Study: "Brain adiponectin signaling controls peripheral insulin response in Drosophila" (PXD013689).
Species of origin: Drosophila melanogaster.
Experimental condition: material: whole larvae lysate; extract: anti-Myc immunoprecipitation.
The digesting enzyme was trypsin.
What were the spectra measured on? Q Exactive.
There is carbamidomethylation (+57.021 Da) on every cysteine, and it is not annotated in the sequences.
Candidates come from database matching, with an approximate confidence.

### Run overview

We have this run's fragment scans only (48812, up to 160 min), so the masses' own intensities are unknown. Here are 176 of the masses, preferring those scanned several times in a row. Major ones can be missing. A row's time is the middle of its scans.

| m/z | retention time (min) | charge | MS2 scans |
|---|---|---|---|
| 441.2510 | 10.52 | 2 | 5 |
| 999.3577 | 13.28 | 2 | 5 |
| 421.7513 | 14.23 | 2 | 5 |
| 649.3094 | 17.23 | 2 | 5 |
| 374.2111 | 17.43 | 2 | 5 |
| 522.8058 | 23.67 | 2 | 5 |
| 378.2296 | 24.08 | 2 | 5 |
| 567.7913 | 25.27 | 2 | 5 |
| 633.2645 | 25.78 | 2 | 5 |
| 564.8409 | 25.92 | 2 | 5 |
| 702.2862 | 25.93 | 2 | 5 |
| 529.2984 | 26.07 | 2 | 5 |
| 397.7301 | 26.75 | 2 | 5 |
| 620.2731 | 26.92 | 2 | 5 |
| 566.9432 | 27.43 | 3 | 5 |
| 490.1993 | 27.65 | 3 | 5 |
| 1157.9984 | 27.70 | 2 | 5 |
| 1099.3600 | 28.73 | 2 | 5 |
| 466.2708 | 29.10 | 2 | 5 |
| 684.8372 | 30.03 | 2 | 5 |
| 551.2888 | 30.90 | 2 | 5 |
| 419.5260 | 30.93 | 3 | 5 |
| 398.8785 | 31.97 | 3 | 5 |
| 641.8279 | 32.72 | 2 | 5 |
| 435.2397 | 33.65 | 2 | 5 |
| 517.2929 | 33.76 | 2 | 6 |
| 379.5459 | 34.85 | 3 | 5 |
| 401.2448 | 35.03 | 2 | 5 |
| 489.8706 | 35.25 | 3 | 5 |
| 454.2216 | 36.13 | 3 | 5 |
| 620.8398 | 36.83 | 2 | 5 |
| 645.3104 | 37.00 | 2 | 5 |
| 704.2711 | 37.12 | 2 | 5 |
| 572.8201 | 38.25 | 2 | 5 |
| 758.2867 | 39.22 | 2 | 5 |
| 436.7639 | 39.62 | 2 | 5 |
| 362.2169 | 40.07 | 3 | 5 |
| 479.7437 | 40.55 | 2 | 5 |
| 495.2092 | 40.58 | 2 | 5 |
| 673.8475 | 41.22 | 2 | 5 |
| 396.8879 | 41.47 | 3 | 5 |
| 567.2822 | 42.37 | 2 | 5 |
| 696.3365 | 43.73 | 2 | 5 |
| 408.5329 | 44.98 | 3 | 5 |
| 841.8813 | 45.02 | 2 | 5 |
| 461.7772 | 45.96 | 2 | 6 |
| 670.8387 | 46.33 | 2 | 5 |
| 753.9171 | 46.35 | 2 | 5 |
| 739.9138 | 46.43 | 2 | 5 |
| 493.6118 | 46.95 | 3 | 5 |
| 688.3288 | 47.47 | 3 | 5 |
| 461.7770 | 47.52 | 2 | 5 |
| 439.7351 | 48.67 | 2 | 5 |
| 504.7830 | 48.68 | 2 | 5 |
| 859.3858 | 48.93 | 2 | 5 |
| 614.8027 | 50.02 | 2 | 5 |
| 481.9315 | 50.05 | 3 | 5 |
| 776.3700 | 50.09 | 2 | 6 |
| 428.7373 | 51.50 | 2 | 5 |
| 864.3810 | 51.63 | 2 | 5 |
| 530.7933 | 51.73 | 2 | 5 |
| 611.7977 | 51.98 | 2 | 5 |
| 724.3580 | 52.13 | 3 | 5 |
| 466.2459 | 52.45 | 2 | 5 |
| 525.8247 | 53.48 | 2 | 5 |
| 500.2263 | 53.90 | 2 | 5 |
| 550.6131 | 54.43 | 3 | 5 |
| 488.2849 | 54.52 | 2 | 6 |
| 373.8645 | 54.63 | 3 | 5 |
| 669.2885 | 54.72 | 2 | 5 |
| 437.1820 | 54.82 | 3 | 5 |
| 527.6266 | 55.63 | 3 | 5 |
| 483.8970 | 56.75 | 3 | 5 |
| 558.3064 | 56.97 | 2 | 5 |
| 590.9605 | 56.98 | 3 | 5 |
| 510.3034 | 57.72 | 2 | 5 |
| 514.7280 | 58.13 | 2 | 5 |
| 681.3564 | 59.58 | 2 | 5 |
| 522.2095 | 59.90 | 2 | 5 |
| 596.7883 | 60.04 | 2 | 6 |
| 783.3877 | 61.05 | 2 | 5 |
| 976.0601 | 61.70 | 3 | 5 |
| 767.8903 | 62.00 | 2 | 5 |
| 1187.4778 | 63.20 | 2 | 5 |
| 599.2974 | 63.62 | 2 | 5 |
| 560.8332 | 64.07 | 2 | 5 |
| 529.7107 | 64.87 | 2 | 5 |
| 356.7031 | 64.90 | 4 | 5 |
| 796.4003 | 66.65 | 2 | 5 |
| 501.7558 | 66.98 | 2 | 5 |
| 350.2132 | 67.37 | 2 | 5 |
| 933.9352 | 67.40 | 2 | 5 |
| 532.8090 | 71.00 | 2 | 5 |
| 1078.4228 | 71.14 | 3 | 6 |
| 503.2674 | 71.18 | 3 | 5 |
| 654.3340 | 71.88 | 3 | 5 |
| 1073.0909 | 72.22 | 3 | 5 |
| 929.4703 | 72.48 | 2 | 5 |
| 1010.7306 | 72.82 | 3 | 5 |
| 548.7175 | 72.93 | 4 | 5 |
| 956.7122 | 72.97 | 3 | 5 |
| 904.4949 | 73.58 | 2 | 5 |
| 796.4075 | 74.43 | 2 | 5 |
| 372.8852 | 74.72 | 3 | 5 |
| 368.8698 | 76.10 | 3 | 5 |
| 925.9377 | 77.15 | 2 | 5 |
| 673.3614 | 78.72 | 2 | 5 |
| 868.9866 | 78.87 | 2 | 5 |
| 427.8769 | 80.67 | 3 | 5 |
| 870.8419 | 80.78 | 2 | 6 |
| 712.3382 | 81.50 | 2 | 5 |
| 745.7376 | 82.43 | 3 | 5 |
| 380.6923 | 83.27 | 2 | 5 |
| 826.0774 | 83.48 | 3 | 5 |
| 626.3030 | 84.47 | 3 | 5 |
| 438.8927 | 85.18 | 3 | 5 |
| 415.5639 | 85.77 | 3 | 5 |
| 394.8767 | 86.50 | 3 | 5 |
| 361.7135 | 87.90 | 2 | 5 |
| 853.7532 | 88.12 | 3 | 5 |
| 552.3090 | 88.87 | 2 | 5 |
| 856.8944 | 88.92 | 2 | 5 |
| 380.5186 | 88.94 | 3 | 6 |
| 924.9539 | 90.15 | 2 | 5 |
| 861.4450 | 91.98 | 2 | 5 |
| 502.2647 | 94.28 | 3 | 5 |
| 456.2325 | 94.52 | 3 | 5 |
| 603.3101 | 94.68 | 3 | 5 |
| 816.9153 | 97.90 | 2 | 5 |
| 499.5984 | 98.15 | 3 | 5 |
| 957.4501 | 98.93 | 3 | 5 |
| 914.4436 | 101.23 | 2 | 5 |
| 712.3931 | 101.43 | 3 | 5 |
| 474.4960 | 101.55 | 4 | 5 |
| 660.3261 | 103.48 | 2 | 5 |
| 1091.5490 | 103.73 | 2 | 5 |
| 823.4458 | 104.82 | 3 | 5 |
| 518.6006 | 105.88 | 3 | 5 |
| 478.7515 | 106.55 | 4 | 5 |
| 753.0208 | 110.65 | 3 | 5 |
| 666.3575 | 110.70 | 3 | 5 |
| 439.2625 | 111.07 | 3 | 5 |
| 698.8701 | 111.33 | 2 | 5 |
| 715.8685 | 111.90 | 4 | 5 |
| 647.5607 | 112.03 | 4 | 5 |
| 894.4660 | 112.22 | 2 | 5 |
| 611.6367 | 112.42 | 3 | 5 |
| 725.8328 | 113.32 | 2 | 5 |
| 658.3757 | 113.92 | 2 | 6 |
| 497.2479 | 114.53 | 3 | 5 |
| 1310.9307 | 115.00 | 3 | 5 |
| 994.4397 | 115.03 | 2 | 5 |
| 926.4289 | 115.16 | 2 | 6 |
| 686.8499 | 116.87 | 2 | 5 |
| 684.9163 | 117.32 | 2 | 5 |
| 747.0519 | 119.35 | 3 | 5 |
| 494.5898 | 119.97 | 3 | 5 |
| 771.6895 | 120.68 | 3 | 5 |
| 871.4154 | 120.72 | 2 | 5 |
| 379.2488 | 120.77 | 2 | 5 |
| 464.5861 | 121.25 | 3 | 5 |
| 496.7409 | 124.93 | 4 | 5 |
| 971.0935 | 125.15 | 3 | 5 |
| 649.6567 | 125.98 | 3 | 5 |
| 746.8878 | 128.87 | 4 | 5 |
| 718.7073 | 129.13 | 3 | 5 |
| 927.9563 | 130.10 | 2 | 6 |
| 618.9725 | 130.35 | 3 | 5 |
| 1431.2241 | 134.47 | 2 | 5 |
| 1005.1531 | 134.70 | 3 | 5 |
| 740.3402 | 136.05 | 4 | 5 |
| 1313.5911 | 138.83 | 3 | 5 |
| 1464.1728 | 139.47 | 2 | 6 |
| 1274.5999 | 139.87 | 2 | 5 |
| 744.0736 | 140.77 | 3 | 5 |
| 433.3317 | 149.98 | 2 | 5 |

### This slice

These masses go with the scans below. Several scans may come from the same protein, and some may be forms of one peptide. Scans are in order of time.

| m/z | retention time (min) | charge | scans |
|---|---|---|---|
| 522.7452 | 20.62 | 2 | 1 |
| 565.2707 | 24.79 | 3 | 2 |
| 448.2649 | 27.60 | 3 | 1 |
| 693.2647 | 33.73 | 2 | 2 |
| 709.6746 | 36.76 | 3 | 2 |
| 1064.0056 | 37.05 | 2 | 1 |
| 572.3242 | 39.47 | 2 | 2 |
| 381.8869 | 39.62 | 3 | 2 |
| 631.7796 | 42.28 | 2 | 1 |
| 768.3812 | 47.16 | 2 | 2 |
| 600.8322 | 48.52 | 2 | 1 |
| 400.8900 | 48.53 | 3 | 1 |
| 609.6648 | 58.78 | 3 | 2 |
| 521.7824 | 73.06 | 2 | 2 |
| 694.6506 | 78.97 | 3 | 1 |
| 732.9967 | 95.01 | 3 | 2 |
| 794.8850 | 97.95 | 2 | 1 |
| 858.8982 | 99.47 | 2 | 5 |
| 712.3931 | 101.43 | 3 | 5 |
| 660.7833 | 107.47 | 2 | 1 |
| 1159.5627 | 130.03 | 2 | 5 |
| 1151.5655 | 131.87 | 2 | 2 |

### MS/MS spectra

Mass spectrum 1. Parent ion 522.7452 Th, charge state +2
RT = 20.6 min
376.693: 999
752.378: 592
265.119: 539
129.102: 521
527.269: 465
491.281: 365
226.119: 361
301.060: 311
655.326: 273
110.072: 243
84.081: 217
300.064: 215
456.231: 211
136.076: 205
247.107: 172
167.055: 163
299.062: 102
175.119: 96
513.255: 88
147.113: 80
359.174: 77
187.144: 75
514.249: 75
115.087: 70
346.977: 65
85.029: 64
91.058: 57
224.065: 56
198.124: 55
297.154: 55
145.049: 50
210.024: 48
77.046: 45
Best candidate: EYPQASGHR (high, 99%)
Source protein: Carbonic anhydrase (CAH1, Q9V396)
Explained peaks:
110.072 → imm H
136.076 → imm Y
175.119 → y(1)
198.124 → internal PQ-CO
226.119 → internal PQ
265.119 → a(2)
297.154 → internal PQA
376.693 → y(7)++
456.231 → y(4)
527.269 → y(5)
655.326 → y(6)
752.378 → y(7)

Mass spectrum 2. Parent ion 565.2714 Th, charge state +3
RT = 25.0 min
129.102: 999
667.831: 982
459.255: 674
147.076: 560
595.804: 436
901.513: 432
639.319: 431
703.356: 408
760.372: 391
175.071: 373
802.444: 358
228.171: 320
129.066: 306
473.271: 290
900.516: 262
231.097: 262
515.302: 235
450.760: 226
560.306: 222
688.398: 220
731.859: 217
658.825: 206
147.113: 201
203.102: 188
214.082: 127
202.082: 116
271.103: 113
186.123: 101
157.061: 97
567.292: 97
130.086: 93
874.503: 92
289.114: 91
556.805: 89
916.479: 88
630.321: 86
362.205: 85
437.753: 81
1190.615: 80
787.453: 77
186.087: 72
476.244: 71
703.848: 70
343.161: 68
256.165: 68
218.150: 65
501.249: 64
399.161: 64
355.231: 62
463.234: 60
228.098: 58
Best candidate: SSGGAGSGSGDSVKTPGSAK (high, 99%)
Source protein: Chromosomal protein D1 (D1, P22058)
Explained peaks:
129.066 → internal GA
129.102 → y(1)-H2O
130.086 → y(1)-NH3
147.076 → a(2)
147.113 → y(1)
157.061 → b(2)-H2O
175.071 → b(2)
186.087 → internal GGA
202.082 → internal SGG
214.082 → b(3)-H2O
218.150 → y(2)
228.171 → internal VK
271.103 → b(4)-H2O
289.114 → b(4)
343.161 → internal TPGS
362.205 → y(4)
399.161 → b(6)-H2O
437.753 → y(9)++
459.255 → y(5)
560.306 → y(6)
567.292 → y(12)++
595.804 → y(13)++
630.321 → y(14)-H2O++
639.319 → y(14)++
658.825 → y(15)-H2O++
667.831 → y(15)++
688.398 → y(7)
731.859 → y(17)++
760.372 → y(18)++
874.503 → y(9)

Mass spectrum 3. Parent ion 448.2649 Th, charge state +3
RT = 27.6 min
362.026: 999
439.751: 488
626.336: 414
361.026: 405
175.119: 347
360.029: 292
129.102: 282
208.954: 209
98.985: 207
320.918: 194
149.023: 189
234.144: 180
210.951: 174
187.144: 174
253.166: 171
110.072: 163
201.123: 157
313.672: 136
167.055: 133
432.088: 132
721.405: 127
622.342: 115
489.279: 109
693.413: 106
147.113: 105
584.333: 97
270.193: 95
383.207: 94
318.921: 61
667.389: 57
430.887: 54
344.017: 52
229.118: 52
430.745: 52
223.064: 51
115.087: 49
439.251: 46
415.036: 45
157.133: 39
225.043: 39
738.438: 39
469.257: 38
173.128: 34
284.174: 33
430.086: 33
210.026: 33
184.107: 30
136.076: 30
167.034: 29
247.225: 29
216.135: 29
Best candidate: no peptide assigned

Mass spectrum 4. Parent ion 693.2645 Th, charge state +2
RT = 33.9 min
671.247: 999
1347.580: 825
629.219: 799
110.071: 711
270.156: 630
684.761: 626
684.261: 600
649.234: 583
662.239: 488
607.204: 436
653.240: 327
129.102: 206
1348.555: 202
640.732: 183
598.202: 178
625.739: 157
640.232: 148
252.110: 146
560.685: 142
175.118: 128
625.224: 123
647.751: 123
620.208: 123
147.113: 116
Best candidate: no peptide assigned

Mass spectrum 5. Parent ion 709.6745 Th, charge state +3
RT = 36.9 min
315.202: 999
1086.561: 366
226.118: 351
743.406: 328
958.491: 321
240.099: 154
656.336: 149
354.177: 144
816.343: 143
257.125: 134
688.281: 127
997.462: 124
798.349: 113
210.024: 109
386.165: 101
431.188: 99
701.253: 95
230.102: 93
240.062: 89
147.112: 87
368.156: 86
Best candidate: SSQQQEQPQQSQSQNVPAK (fairly high, 90%)
Source protein: Krueppel homolog 2 (Kr-h2, Q9V447)
Explained peaks:
147.112 → y(1)
226.118 → internal QP
257.125 → internal QQ
315.202 → y(3)
354.177 → internal QPQ
368.156 → internal QQE-H2O
386.165 → internal QQE
431.188 → b(4)
656.336 → y(12)++
688.281 → b(6)
743.406 → y(7)
798.349 → b(7)-H2O
816.343 → b(7)
958.491 → y(9)
1086.561 → y(10)

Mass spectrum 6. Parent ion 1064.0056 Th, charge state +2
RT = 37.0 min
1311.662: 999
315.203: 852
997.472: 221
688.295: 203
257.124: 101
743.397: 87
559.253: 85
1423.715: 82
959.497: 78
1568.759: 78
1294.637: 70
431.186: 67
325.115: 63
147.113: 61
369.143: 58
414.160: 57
Same neutral mass as scan 5, in a different charge state and at about the same time. Shared peaks include scan 5's b(4), b(6), y(1), y(3) and y(7).
Best candidate: SSQQQEQPQQSQSQNVPAK (fairly high, 90%)
Source protein: Krueppel homolog 2 (Kr-h2, Q9V447)
Explained peaks:
147.113 → y(1)
257.124 → internal QQ
315.203 → y(3)
414.160 → b(4)-NH3
431.186 → b(4)
559.253 → b(5)
688.295 → b(6)
743.397 → y(7)
1294.637 → y(12)-NH3
1311.662 → y(12)
1568.759 → y(14)

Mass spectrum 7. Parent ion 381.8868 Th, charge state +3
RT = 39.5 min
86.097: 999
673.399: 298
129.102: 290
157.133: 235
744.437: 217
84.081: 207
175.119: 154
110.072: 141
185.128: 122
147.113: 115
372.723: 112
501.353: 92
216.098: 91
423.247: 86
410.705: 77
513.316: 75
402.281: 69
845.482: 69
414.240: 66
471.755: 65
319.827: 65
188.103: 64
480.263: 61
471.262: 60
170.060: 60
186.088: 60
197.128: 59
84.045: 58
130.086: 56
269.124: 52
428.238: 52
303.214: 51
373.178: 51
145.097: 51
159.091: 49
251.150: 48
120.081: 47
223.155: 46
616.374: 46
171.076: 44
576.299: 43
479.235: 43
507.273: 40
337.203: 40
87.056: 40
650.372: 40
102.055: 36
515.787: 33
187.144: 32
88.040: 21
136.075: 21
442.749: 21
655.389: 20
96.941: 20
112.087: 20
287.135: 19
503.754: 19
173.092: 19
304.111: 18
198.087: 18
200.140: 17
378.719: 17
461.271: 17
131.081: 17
Best candidate: LANTAGDVVKR (high, 99%)
Source protein: Coatomer subunit gamma (gammaCOP, Q8I0G5)
Explained peaks:
84.081 → imm K-NH3
86.097 → imm L/I
87.056 → imm N
88.040 → imm D
112.087 → imm R-NH3
145.097 → internal TA-CO
157.133 → a(2)
173.092 → internal TA
175.119 → y(1)
185.128 → b(2)
186.088 → internal AN
188.103 → internal NT-CO
198.087 → internal NT-H2O
216.098 → internal NT
269.124 → internal ANT-H2O
287.135 → internal ANT
303.214 → y(2)
337.203 → y(6)++
372.723 → y(7)++
402.281 → y(3)
414.240 → y(8)-H2O++
423.247 → y(8)++
471.262 → b(5)
471.755 → y(9)-NH3++
480.263 → y(9)++
501.353 → y(4)
507.273 → y(10)-NH3++
515.787 → y(10)++
616.374 → y(5)
655.389 → y(6)-H2O
673.399 → y(6)
744.437 → y(7)
845.482 → y(8)

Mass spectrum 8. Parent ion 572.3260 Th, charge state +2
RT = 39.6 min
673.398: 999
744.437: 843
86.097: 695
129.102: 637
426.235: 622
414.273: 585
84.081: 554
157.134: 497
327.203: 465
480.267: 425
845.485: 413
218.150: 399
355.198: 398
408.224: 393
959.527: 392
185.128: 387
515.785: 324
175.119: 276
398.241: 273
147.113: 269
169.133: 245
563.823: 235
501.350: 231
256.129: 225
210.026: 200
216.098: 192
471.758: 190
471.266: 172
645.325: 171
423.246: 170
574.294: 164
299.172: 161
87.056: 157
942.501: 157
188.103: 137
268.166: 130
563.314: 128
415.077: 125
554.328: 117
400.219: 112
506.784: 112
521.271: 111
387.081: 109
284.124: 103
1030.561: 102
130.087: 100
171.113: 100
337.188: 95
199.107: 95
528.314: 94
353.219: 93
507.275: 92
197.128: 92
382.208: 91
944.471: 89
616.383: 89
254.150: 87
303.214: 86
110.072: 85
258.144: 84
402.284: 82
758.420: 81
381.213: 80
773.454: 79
Same neutral mass as scan 7, in a different charge state and at about the same time. The peaks in common include that scan's y(4), y(5), y(6), y(7), y(8), y(8)++, y(9)++ and y(10)++.
Best candidate: LANTAGDVVKR (high, 99%)
Source protein: Coatomer subunit gamma (gammaCOP, Q8I0G5)
Explained peaks:
84.081 → imm K-NH3
86.097 → imm L/I
87.056 → imm N
157.134 → a(2)
175.119 → y(1)
185.128 → b(2)
188.103 → internal NT-CO
216.098 → internal NT
299.172 → b(3)
303.214 → y(2)
382.208 → b(4)-H2O
400.219 → b(4)
402.284 → y(3)
423.246 → y(8)++
471.266 → y(9)-H2O++
471.758 → y(9)-NH3++
480.267 → y(9)++
501.350 → y(4)
506.784 → y(10)-H2O++
507.275 → y(10)-NH3++
515.785 → y(10)++
616.383 → y(5)
673.398 → y(6)
744.437 → y(7)
845.485 → y(8)
942.501 → y(9)-NH3
959.527 → y(9)
1030.561 → y(10)

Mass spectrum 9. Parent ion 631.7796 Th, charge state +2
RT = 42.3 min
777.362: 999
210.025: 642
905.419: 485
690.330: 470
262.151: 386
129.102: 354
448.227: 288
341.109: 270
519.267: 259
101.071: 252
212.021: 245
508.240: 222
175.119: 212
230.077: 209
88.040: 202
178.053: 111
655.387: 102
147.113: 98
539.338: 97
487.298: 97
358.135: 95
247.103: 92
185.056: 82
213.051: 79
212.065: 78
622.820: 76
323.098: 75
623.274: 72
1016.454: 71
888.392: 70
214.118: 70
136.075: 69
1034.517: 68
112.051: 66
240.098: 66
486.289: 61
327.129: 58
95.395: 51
Best candidate: DNQQSGNAWSR (high, 99%)
Source protein: Acinus, isoform A (Acn, Q9VJ12)
Explained peaks:
88.040 → a(1)
101.071 → imm Q
175.119 → y(1)
212.065 → b(2)-H2O
213.051 → b(2)-NH3
230.077 → b(2)
262.151 → y(2)
341.109 → b(3)-NH3
358.135 → b(3)
448.227 → y(3)
508.240 → y(9)-H2O++
519.267 → y(4)
690.330 → y(6)
777.362 → y(7)
888.392 → y(8)-NH3
905.419 → y(8)
1016.454 → y(9)-NH3

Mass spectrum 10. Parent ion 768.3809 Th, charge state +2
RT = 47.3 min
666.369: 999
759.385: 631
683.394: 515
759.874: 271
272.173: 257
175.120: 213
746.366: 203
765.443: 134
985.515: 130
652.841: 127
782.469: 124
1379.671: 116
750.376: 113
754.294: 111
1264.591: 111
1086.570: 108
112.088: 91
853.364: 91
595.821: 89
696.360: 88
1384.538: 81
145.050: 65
Best candidate: SGSGGSTGYVPTGRPR (fairly high, 90%)
Source protein: Chromosomal protein D1 (D1, P22058)
Explained peaks:
112.088 → imm R-NH3
175.120 → y(1)
272.173 → y(2)
595.821 → y(11)++
652.841 → y(13)++
666.369 → y(6)-NH3
683.394 → y(6)
696.360 → y(14)++
754.294 → b(9)
759.385 → precursor-H2O++
759.874 → precursor-NH3++
765.443 → y(7)-NH3
782.469 → y(7)
853.364 → b(10)
985.515 → y(9)-NH3
1086.570 → y(10)-NH3
1264.591 → b(14)

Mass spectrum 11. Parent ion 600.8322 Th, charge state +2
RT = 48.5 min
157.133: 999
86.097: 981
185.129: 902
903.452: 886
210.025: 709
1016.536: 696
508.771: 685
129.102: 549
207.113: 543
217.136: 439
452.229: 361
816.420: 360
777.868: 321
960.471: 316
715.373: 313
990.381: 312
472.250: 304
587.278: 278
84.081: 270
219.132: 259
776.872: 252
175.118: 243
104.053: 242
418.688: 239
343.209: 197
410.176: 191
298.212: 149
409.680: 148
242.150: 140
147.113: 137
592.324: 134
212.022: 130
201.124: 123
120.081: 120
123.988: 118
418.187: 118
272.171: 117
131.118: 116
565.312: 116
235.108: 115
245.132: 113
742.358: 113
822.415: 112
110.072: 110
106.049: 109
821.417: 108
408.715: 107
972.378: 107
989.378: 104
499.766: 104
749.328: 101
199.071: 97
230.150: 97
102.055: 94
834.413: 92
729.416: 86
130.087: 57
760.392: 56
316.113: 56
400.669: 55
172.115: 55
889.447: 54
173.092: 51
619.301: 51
Best candidate: AILSTKDEAPR (high, 99%)
Source protein: Acinus, isoform A (Acn, Q9VJ12)
Explained peaks:
84.081 → imm K-NH3
86.097 → imm L/I
102.055 → imm E
157.133 → a(2)
175.118 → y(1)
185.129 → b(2)
201.124 → internal LS
230.150 → internal TK
272.171 → y(2)
298.212 → b(3)
316.113 → internal DEA
343.209 → y(3)
408.715 → y(7)++
452.229 → y(8)++
472.250 → y(4)
499.766 → y(9)-H2O++
508.771 → y(9)++
565.312 → y(10)++
587.278 → y(5)
592.324 → precursor-NH3++
715.373 → y(6)
729.416 → b(7)
816.420 → y(7)
903.452 → y(8)
1016.536 → y(9)

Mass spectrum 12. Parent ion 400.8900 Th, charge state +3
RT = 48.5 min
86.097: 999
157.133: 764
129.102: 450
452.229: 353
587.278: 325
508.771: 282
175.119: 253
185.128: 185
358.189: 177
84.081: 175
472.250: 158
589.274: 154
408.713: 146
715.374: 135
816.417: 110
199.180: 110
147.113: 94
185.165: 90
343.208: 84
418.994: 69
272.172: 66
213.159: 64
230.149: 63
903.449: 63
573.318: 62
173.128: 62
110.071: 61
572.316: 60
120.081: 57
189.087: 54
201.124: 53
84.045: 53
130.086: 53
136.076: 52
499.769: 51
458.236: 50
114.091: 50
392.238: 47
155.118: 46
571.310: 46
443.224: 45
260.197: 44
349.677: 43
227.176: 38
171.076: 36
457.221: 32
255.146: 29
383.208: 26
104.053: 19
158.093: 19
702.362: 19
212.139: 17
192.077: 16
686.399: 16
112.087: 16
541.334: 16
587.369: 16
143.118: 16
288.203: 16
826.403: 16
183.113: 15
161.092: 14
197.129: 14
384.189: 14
Same neutral mass as scan 11, in a different charge state and at about the same time. The peaks in common include that scan's y(4), y(5), y(6), y(7), y(7)++, y(8), y(8)++ and y(9)++.
Best candidate: AILSTKDEAPR (high, 99%)
Source protein: Acinus, isoform A (Acn, Q9VJ12)
Explained peaks:
84.045 → imm E-H2O
84.081 → imm K-NH3
86.097 → imm L/I
112.087 → imm R-NH3
157.133 → a(2)
158.093 → y(1)-NH3
161.092 → internal ST-CO
171.076 → internal ST-H2O
173.128 → internal LS-CO
175.119 → y(1)
183.113 → internal LS-H2O
185.128 → b(2)
189.087 → internal ST
199.180 → internal IL-CO
201.124 → internal LS
212.139 → internal TK-H2O
227.176 → internal IL
230.149 → internal TK
255.146 → y(2)-NH3
272.172 → y(2)
343.208 → y(3)
349.677 → y(6)-NH3++
358.189 → y(6)++
408.713 → y(7)++
443.224 → y(8)-H2O++
452.229 → y(8)++
472.250 → y(4)
499.769 → y(9)-H2O++
508.771 → y(9)++
587.278 → y(5)
715.374 → y(6)
816.417 → y(7)
903.449 → y(8)

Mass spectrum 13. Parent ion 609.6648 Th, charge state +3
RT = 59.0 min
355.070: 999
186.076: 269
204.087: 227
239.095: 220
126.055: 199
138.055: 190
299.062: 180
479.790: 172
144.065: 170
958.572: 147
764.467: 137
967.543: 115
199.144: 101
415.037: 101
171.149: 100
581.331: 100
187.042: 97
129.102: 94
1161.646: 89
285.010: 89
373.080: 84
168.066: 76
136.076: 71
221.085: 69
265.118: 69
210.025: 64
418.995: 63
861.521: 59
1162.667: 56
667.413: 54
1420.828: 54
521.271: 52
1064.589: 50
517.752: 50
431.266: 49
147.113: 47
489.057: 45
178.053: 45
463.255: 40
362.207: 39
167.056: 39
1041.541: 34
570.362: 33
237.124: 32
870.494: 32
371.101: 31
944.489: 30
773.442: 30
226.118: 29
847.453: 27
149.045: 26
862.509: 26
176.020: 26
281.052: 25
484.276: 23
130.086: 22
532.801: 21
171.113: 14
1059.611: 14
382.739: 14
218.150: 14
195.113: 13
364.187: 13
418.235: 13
Best candidate: VVYTPPPPPPTKK plus O-linked sugar of composition HexNAc2 (+406.159 Da), site not determined (fairly high, 90%)
Source protein: Uncharacterized protein (Dmel\CG32241, Q8IRB3)
Explained peaks:
129.102 → y(1)-H2O
130.086 → y(1)-NH3
136.076 → imm Y
138.055 → HexNAc fragment oxonium
144.065 → HexNAc fragment oxonium
147.113 → y(1)
168.066 → HexNAc-2H2O oxonium
171.149 → a(2)
186.076 → HexNAc-H2O oxonium
199.144 → b(2)
204.087 → HexNAc oxonium
362.207 → b(3)
364.187 → internal VYT
382.739 → y(7)++
431.266 → y(8)++
463.255 → b(4)
479.790 → y(9)++
570.362 → y(5)
667.413 → y(6)
764.467 → y(7)
861.521 → y(8)
958.572 → y(9)
1059.611 → y(10)
1420.828 → Y0

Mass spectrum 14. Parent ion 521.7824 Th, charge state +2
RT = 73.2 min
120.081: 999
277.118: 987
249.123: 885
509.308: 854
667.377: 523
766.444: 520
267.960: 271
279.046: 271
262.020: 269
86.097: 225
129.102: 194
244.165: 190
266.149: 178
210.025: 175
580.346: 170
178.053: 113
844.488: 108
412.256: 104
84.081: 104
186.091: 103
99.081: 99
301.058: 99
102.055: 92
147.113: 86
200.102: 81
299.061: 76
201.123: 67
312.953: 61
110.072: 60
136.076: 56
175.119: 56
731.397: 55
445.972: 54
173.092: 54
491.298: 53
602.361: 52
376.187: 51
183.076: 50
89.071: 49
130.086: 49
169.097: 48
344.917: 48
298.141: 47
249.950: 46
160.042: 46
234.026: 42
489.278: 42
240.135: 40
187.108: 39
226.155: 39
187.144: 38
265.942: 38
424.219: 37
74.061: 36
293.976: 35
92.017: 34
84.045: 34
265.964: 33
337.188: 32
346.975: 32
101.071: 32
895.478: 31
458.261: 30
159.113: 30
Best candidate: FEVSAPPAPK (high, 99%)
Source protein: Uncharacterized protein (Dmel\CG32241, Q8IRB3)
Explained peaks:
84.045 → imm E-H2O
84.081 → imm K-NH3
102.055 → imm E
120.081 → imm F
129.102 → y(1)-H2O
130.086 → y(1)-NH3
147.113 → y(1)
159.113 → internal VS-CO
169.097 → internal AP
187.108 → internal VS
226.155 → y(2)-H2O
244.165 → y(2)
249.123 → a(2)
266.149 → internal APP
277.118 → b(2)
337.188 → internal APPA
376.187 → b(3)
412.256 → y(4)
509.308 → y(5)
580.346 → y(6)
667.377 → y(7)
766.444 → y(8)

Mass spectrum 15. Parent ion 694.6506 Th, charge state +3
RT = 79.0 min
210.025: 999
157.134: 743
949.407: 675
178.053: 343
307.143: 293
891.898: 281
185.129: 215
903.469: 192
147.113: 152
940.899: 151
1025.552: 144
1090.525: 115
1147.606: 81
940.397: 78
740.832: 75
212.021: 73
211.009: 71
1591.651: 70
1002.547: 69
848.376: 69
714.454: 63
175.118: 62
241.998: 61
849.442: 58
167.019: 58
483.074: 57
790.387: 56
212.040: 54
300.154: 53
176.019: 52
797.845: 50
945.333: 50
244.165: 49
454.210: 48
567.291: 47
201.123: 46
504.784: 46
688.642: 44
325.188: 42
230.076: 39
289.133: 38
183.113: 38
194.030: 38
Best candidate: ALDSTNCTEHEKELFCK (high, 99%)
Source protein: Muscle LIM protein 1 (Mlp60A, P53777)
Explained peaks:
147.113 → y(1)
157.134 → a(2)
185.129 → b(2)
289.133 → y(2)-H2O
300.154 → b(3)
307.143 → y(2)
454.210 → y(3)
567.291 → y(4)
688.642 → precursor-H2O+++
740.832 → y(11)++
797.845 → y(12)++
848.376 → y(13)++
891.898 → y(14)++
940.397 → y(15)-H2O++
940.899 → y(15)-NH3++
949.407 → y(15)++
1090.525 → y(8)

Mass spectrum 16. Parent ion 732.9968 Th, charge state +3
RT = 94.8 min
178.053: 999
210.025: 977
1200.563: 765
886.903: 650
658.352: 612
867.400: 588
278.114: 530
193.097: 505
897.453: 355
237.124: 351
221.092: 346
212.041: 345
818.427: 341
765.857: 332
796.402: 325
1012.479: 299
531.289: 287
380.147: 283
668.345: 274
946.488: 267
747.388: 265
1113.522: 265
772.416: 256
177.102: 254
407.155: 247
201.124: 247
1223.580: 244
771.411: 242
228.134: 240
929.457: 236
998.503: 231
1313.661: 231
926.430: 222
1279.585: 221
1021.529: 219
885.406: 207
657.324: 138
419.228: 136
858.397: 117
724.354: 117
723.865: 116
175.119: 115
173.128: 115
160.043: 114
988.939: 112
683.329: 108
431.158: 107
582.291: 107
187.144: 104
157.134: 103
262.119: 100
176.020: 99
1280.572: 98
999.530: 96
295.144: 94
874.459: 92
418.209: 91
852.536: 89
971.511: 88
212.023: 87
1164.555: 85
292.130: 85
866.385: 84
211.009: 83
Best candidate: GYGFGGGAGCLSTDTGAHLNRE (high, 99%)
Source protein: Muscle LIM protein 1 (Mlp60A, P53777)
Explained peaks:
193.097 → a(2)
221.092 → b(2)
262.119 → internal GFG
278.114 → b(3)
418.209 → y(3)
531.289 → y(4)
657.324 → y(12)++
668.345 → y(5)
765.857 → y(14)++
796.402 → y(7)
858.397 → y(17)++
886.903 → y(18)++
897.453 → y(8)
988.939 → y(20)++
1012.479 → y(9)
1113.522 → y(10)
1200.563 → y(11)
1313.661 → y(12)
Likely interfering peptide: ALDSMQASLEAEAK/2 at m/z 732.36, with y(7) 747.388, y(8) 818.427, y(9) 946.488, y(11) 1164.555, y(12) 1279.585

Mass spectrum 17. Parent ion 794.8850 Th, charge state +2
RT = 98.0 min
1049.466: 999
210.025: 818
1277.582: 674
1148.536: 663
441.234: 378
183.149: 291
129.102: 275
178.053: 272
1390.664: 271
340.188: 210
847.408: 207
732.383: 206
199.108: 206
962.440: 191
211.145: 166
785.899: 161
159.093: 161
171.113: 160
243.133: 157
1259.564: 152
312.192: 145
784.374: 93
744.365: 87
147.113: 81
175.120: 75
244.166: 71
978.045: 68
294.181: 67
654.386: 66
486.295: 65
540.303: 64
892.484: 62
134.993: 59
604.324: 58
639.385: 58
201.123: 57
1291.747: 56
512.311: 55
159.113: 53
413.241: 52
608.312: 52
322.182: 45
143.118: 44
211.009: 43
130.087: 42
Best candidate: TPIEVSDDQLNAMR (high, 99%)
Source protein: Carbonic anhydrase (CAH1, Q9V396)
Explained peaks:
171.113 → a(2)
175.120 → y(1)
183.149 → internal PI-CO
199.108 → b(2)
211.145 → internal PI
243.133 → internal IE
294.181 → b(3)-H2O
312.192 → b(3)
340.188 → internal PIE
413.241 → a(4)
441.234 → b(4)
512.311 → a(5)
540.303 → b(5)
604.324 → y(5)
732.383 → y(6)
744.365 → y(13)++
847.408 → y(7)
962.440 → y(8)
1049.466 → y(9)
1148.536 → y(10)
1259.564 → y(11)-H2O
1277.582 → y(11)
1390.664 → y(12)

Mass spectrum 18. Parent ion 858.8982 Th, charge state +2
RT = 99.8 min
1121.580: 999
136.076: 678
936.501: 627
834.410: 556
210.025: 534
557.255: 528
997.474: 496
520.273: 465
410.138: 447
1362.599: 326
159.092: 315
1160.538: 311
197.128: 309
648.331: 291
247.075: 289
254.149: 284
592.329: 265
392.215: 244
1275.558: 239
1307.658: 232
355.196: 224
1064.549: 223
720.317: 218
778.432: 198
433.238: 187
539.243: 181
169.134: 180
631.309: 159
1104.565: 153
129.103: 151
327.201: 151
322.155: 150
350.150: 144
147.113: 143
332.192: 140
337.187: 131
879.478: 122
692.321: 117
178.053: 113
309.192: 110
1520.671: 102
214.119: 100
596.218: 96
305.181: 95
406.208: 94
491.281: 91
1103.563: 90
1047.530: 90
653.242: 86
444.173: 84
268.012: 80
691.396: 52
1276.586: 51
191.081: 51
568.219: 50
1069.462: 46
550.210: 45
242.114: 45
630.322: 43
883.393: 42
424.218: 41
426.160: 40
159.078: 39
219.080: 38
Best candidate: unassigned

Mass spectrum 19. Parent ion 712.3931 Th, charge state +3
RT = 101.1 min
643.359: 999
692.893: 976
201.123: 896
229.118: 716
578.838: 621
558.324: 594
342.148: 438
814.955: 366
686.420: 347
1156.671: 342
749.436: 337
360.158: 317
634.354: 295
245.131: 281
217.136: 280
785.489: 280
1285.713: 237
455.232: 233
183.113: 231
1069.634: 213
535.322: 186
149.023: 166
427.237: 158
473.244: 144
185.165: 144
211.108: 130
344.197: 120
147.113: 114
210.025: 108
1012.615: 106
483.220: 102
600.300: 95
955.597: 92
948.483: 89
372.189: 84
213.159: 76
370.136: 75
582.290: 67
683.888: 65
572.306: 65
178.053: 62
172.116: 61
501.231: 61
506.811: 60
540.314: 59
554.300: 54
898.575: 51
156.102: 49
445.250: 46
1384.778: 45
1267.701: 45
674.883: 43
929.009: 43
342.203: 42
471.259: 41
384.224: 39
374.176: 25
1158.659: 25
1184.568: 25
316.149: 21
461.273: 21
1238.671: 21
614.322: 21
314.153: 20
Best candidate: no confident match

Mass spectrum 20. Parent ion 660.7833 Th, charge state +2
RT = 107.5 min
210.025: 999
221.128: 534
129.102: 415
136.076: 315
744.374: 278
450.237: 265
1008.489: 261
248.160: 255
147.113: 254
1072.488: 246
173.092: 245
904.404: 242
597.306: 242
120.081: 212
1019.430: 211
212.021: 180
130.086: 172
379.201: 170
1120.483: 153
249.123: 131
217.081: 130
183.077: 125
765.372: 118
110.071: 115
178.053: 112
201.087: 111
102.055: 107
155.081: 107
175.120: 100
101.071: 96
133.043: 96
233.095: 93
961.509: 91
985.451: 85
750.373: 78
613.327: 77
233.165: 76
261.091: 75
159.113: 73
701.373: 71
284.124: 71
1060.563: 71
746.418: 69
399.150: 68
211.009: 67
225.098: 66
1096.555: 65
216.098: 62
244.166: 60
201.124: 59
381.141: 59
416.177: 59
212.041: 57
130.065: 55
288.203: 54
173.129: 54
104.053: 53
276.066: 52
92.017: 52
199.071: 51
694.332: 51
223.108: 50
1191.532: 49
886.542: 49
Best candidate: EATDCFFAMTK (high, 99%)
Source protein: Coatomer subunit gamma (gammaCOP, Q8I0G5)
Explained peaks:
102.055 → a(1)
104.053 → imm M
120.081 → imm F
129.102 → y(1)-H2O
130.086 → y(1)-NH3
133.043 → imm C(cam)
147.113 → y(1)
173.092 → a(2)
183.077 → b(2)-H2O
201.087 → b(2)
248.160 → y(2)
284.124 → b(3)-H2O
379.201 → y(3)
399.150 → b(4)-H2O
450.237 → y(4)
597.306 → y(5)
744.374 → y(6)
904.404 → y(7)
1019.430 → y(8)
1120.483 → y(9)

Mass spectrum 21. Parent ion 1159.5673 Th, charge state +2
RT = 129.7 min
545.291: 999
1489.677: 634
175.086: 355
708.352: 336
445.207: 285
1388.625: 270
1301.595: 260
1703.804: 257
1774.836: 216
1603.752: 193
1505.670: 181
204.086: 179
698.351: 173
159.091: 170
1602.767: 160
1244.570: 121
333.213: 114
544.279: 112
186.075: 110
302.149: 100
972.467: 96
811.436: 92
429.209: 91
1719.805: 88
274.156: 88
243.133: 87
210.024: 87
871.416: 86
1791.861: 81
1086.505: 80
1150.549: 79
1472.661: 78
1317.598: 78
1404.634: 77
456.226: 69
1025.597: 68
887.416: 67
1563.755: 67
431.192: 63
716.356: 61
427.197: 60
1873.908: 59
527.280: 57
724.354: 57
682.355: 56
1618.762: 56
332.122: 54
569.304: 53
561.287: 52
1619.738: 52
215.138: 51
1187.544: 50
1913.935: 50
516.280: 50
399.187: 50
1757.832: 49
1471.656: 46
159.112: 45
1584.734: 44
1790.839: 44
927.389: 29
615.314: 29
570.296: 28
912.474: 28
Best candidate: RLEW(ox)VASISSGGSTYYPDSVK (very low, 35%)
Explained peaks:
159.091 → imm W
333.213 → y(3)
399.187 → internal PDSV
427.197 → internal LEW(ox)-H2O
431.192 → internal EW(ox)V
445.207 → internal LEW(ox)
527.280 → y(5)-H2O
545.291 → y(5)
682.355 → b(5)-H2O
708.352 → y(6)
724.354 → b(14)++
871.416 → y(7)
887.416 → b(16)++
972.467 → y(8)
1086.505 → b(20)++
1150.549 → precursor-H2O++
1618.762 → y(16)

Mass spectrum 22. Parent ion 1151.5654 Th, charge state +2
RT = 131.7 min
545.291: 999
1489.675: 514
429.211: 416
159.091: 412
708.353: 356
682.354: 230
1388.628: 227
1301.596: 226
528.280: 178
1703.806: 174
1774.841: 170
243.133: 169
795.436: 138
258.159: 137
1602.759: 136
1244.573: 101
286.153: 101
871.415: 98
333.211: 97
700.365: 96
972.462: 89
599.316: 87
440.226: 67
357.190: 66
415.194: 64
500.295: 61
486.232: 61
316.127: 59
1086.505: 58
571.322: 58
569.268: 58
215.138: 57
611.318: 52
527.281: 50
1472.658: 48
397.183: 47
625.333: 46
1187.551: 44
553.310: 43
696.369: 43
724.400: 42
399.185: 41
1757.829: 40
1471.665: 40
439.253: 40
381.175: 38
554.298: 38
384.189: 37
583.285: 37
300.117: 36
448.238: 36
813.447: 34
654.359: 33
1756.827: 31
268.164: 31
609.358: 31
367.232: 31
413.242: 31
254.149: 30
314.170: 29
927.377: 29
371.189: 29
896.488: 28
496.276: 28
Best candidate: RLEWVASISSGGSTYYPDSVK (fairly high, 90%)
Explained peaks:
159.091 → imm W
300.117 → internal PDS
333.211 → y(3)
357.190 → internal WVA
397.183 → internal EWV-H2O
399.185 → internal PDSV
415.194 → internal EWV
429.211 → internal LEW
448.238 → y(4)
486.232 → internal EWVA
527.281 → y(5)-H2O
528.280 → internal LEWV
545.291 → y(5)
708.353 → y(6)
871.415 → y(7)
972.462 → y(8)
1757.829 → b(16)

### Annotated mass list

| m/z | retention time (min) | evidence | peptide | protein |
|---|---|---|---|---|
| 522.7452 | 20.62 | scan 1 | EYPQASGHR | CAH1 |
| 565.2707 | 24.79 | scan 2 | SSGGAGSGSGDSVKTPGSAK | D1 |
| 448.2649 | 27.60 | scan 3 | unknown | - |
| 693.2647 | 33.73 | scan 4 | unknown | - |
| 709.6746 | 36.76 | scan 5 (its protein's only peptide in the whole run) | SSQQQEQPQQSQSQNVPAK | Kr-h2 (rests on one peptide) |
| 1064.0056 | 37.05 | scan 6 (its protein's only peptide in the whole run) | SSQQQEQPQQSQSQNVPAK | Kr-h2 (rests on one peptide) |
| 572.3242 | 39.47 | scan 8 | LANTAGDVVKR | gammaCOP |
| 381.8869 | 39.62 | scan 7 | LANTAGDVVKR | gammaCOP |
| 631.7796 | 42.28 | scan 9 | DNQQSGNAWSR | Acn |
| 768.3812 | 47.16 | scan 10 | SGSGGSTGYVPTGRPR | D1 |
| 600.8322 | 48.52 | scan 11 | AILSTKDEAPR | Acn |
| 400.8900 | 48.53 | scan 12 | AILSTKDEAPR | Acn |
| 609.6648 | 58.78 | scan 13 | VVYTPPPPPPTKK with O-linked sugar of composition HexNAc2 (+406.159 Da) (unlocalised) | Uncharacterized protein (Q8IRB3) |
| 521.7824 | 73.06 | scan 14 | FEVSAPPAPK | Uncharacterized protein (Q8IRB3) |
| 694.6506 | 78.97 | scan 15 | ALDSTNCTEHEKELFCK | Mlp60A |
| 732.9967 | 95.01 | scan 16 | GYGFGGGAGCLSTDTGAHLNRE | Mlp60A |
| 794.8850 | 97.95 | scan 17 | TPIEVSDDQLNAMR | CAH1 |
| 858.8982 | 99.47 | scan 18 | unknown | - |
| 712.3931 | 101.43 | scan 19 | unknown | - |
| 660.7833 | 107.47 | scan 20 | EATDCFFAMTK | gammaCOP |
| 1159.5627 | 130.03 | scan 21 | RLEW(ox)VASISSGGSTYYPDSVK (only a guess) | - |
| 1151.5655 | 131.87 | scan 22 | RLEWVASISSGGSTYYPDSVK | - |

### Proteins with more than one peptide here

- Scans 1 and 17: 2 peptides of Carbonic anhydrase (CAH1, Q9V396). These scans cover residues 19-27 and 216-229 of its 270 residues.
- Scans 2 and 10: 2 peptides of Chromosomal protein D1 (D1, P22058). These scans cover residues 101-120 and 206-221 of its 355 residues.
- Scans 7, 8 and 20: 2 peptides of Coatomer subunit gamma (gammaCOP, Q8I0G5). These scans cover residues 70-80 and 171-181 of its 883 residues.
- Scans 9, 11 and 12: 2 peptides of Acinus, isoform A (Acn, Q9VJ12). These scans cover residues 529-539 and 547-557 of its 739 residues.
- Scans 13 and 14: 2 peptides of Uncharacterized protein (Dmel\CG32241, Q8IRB3). These scans cover residues 138-150 and 215-224 of its 415 residues.
- Scans 15 and 16: 2 peptides of Muscle LIM protein 1 (Mlp60A, P53777). These scans cover residues 44-60 and 71-92 of its 92 residues.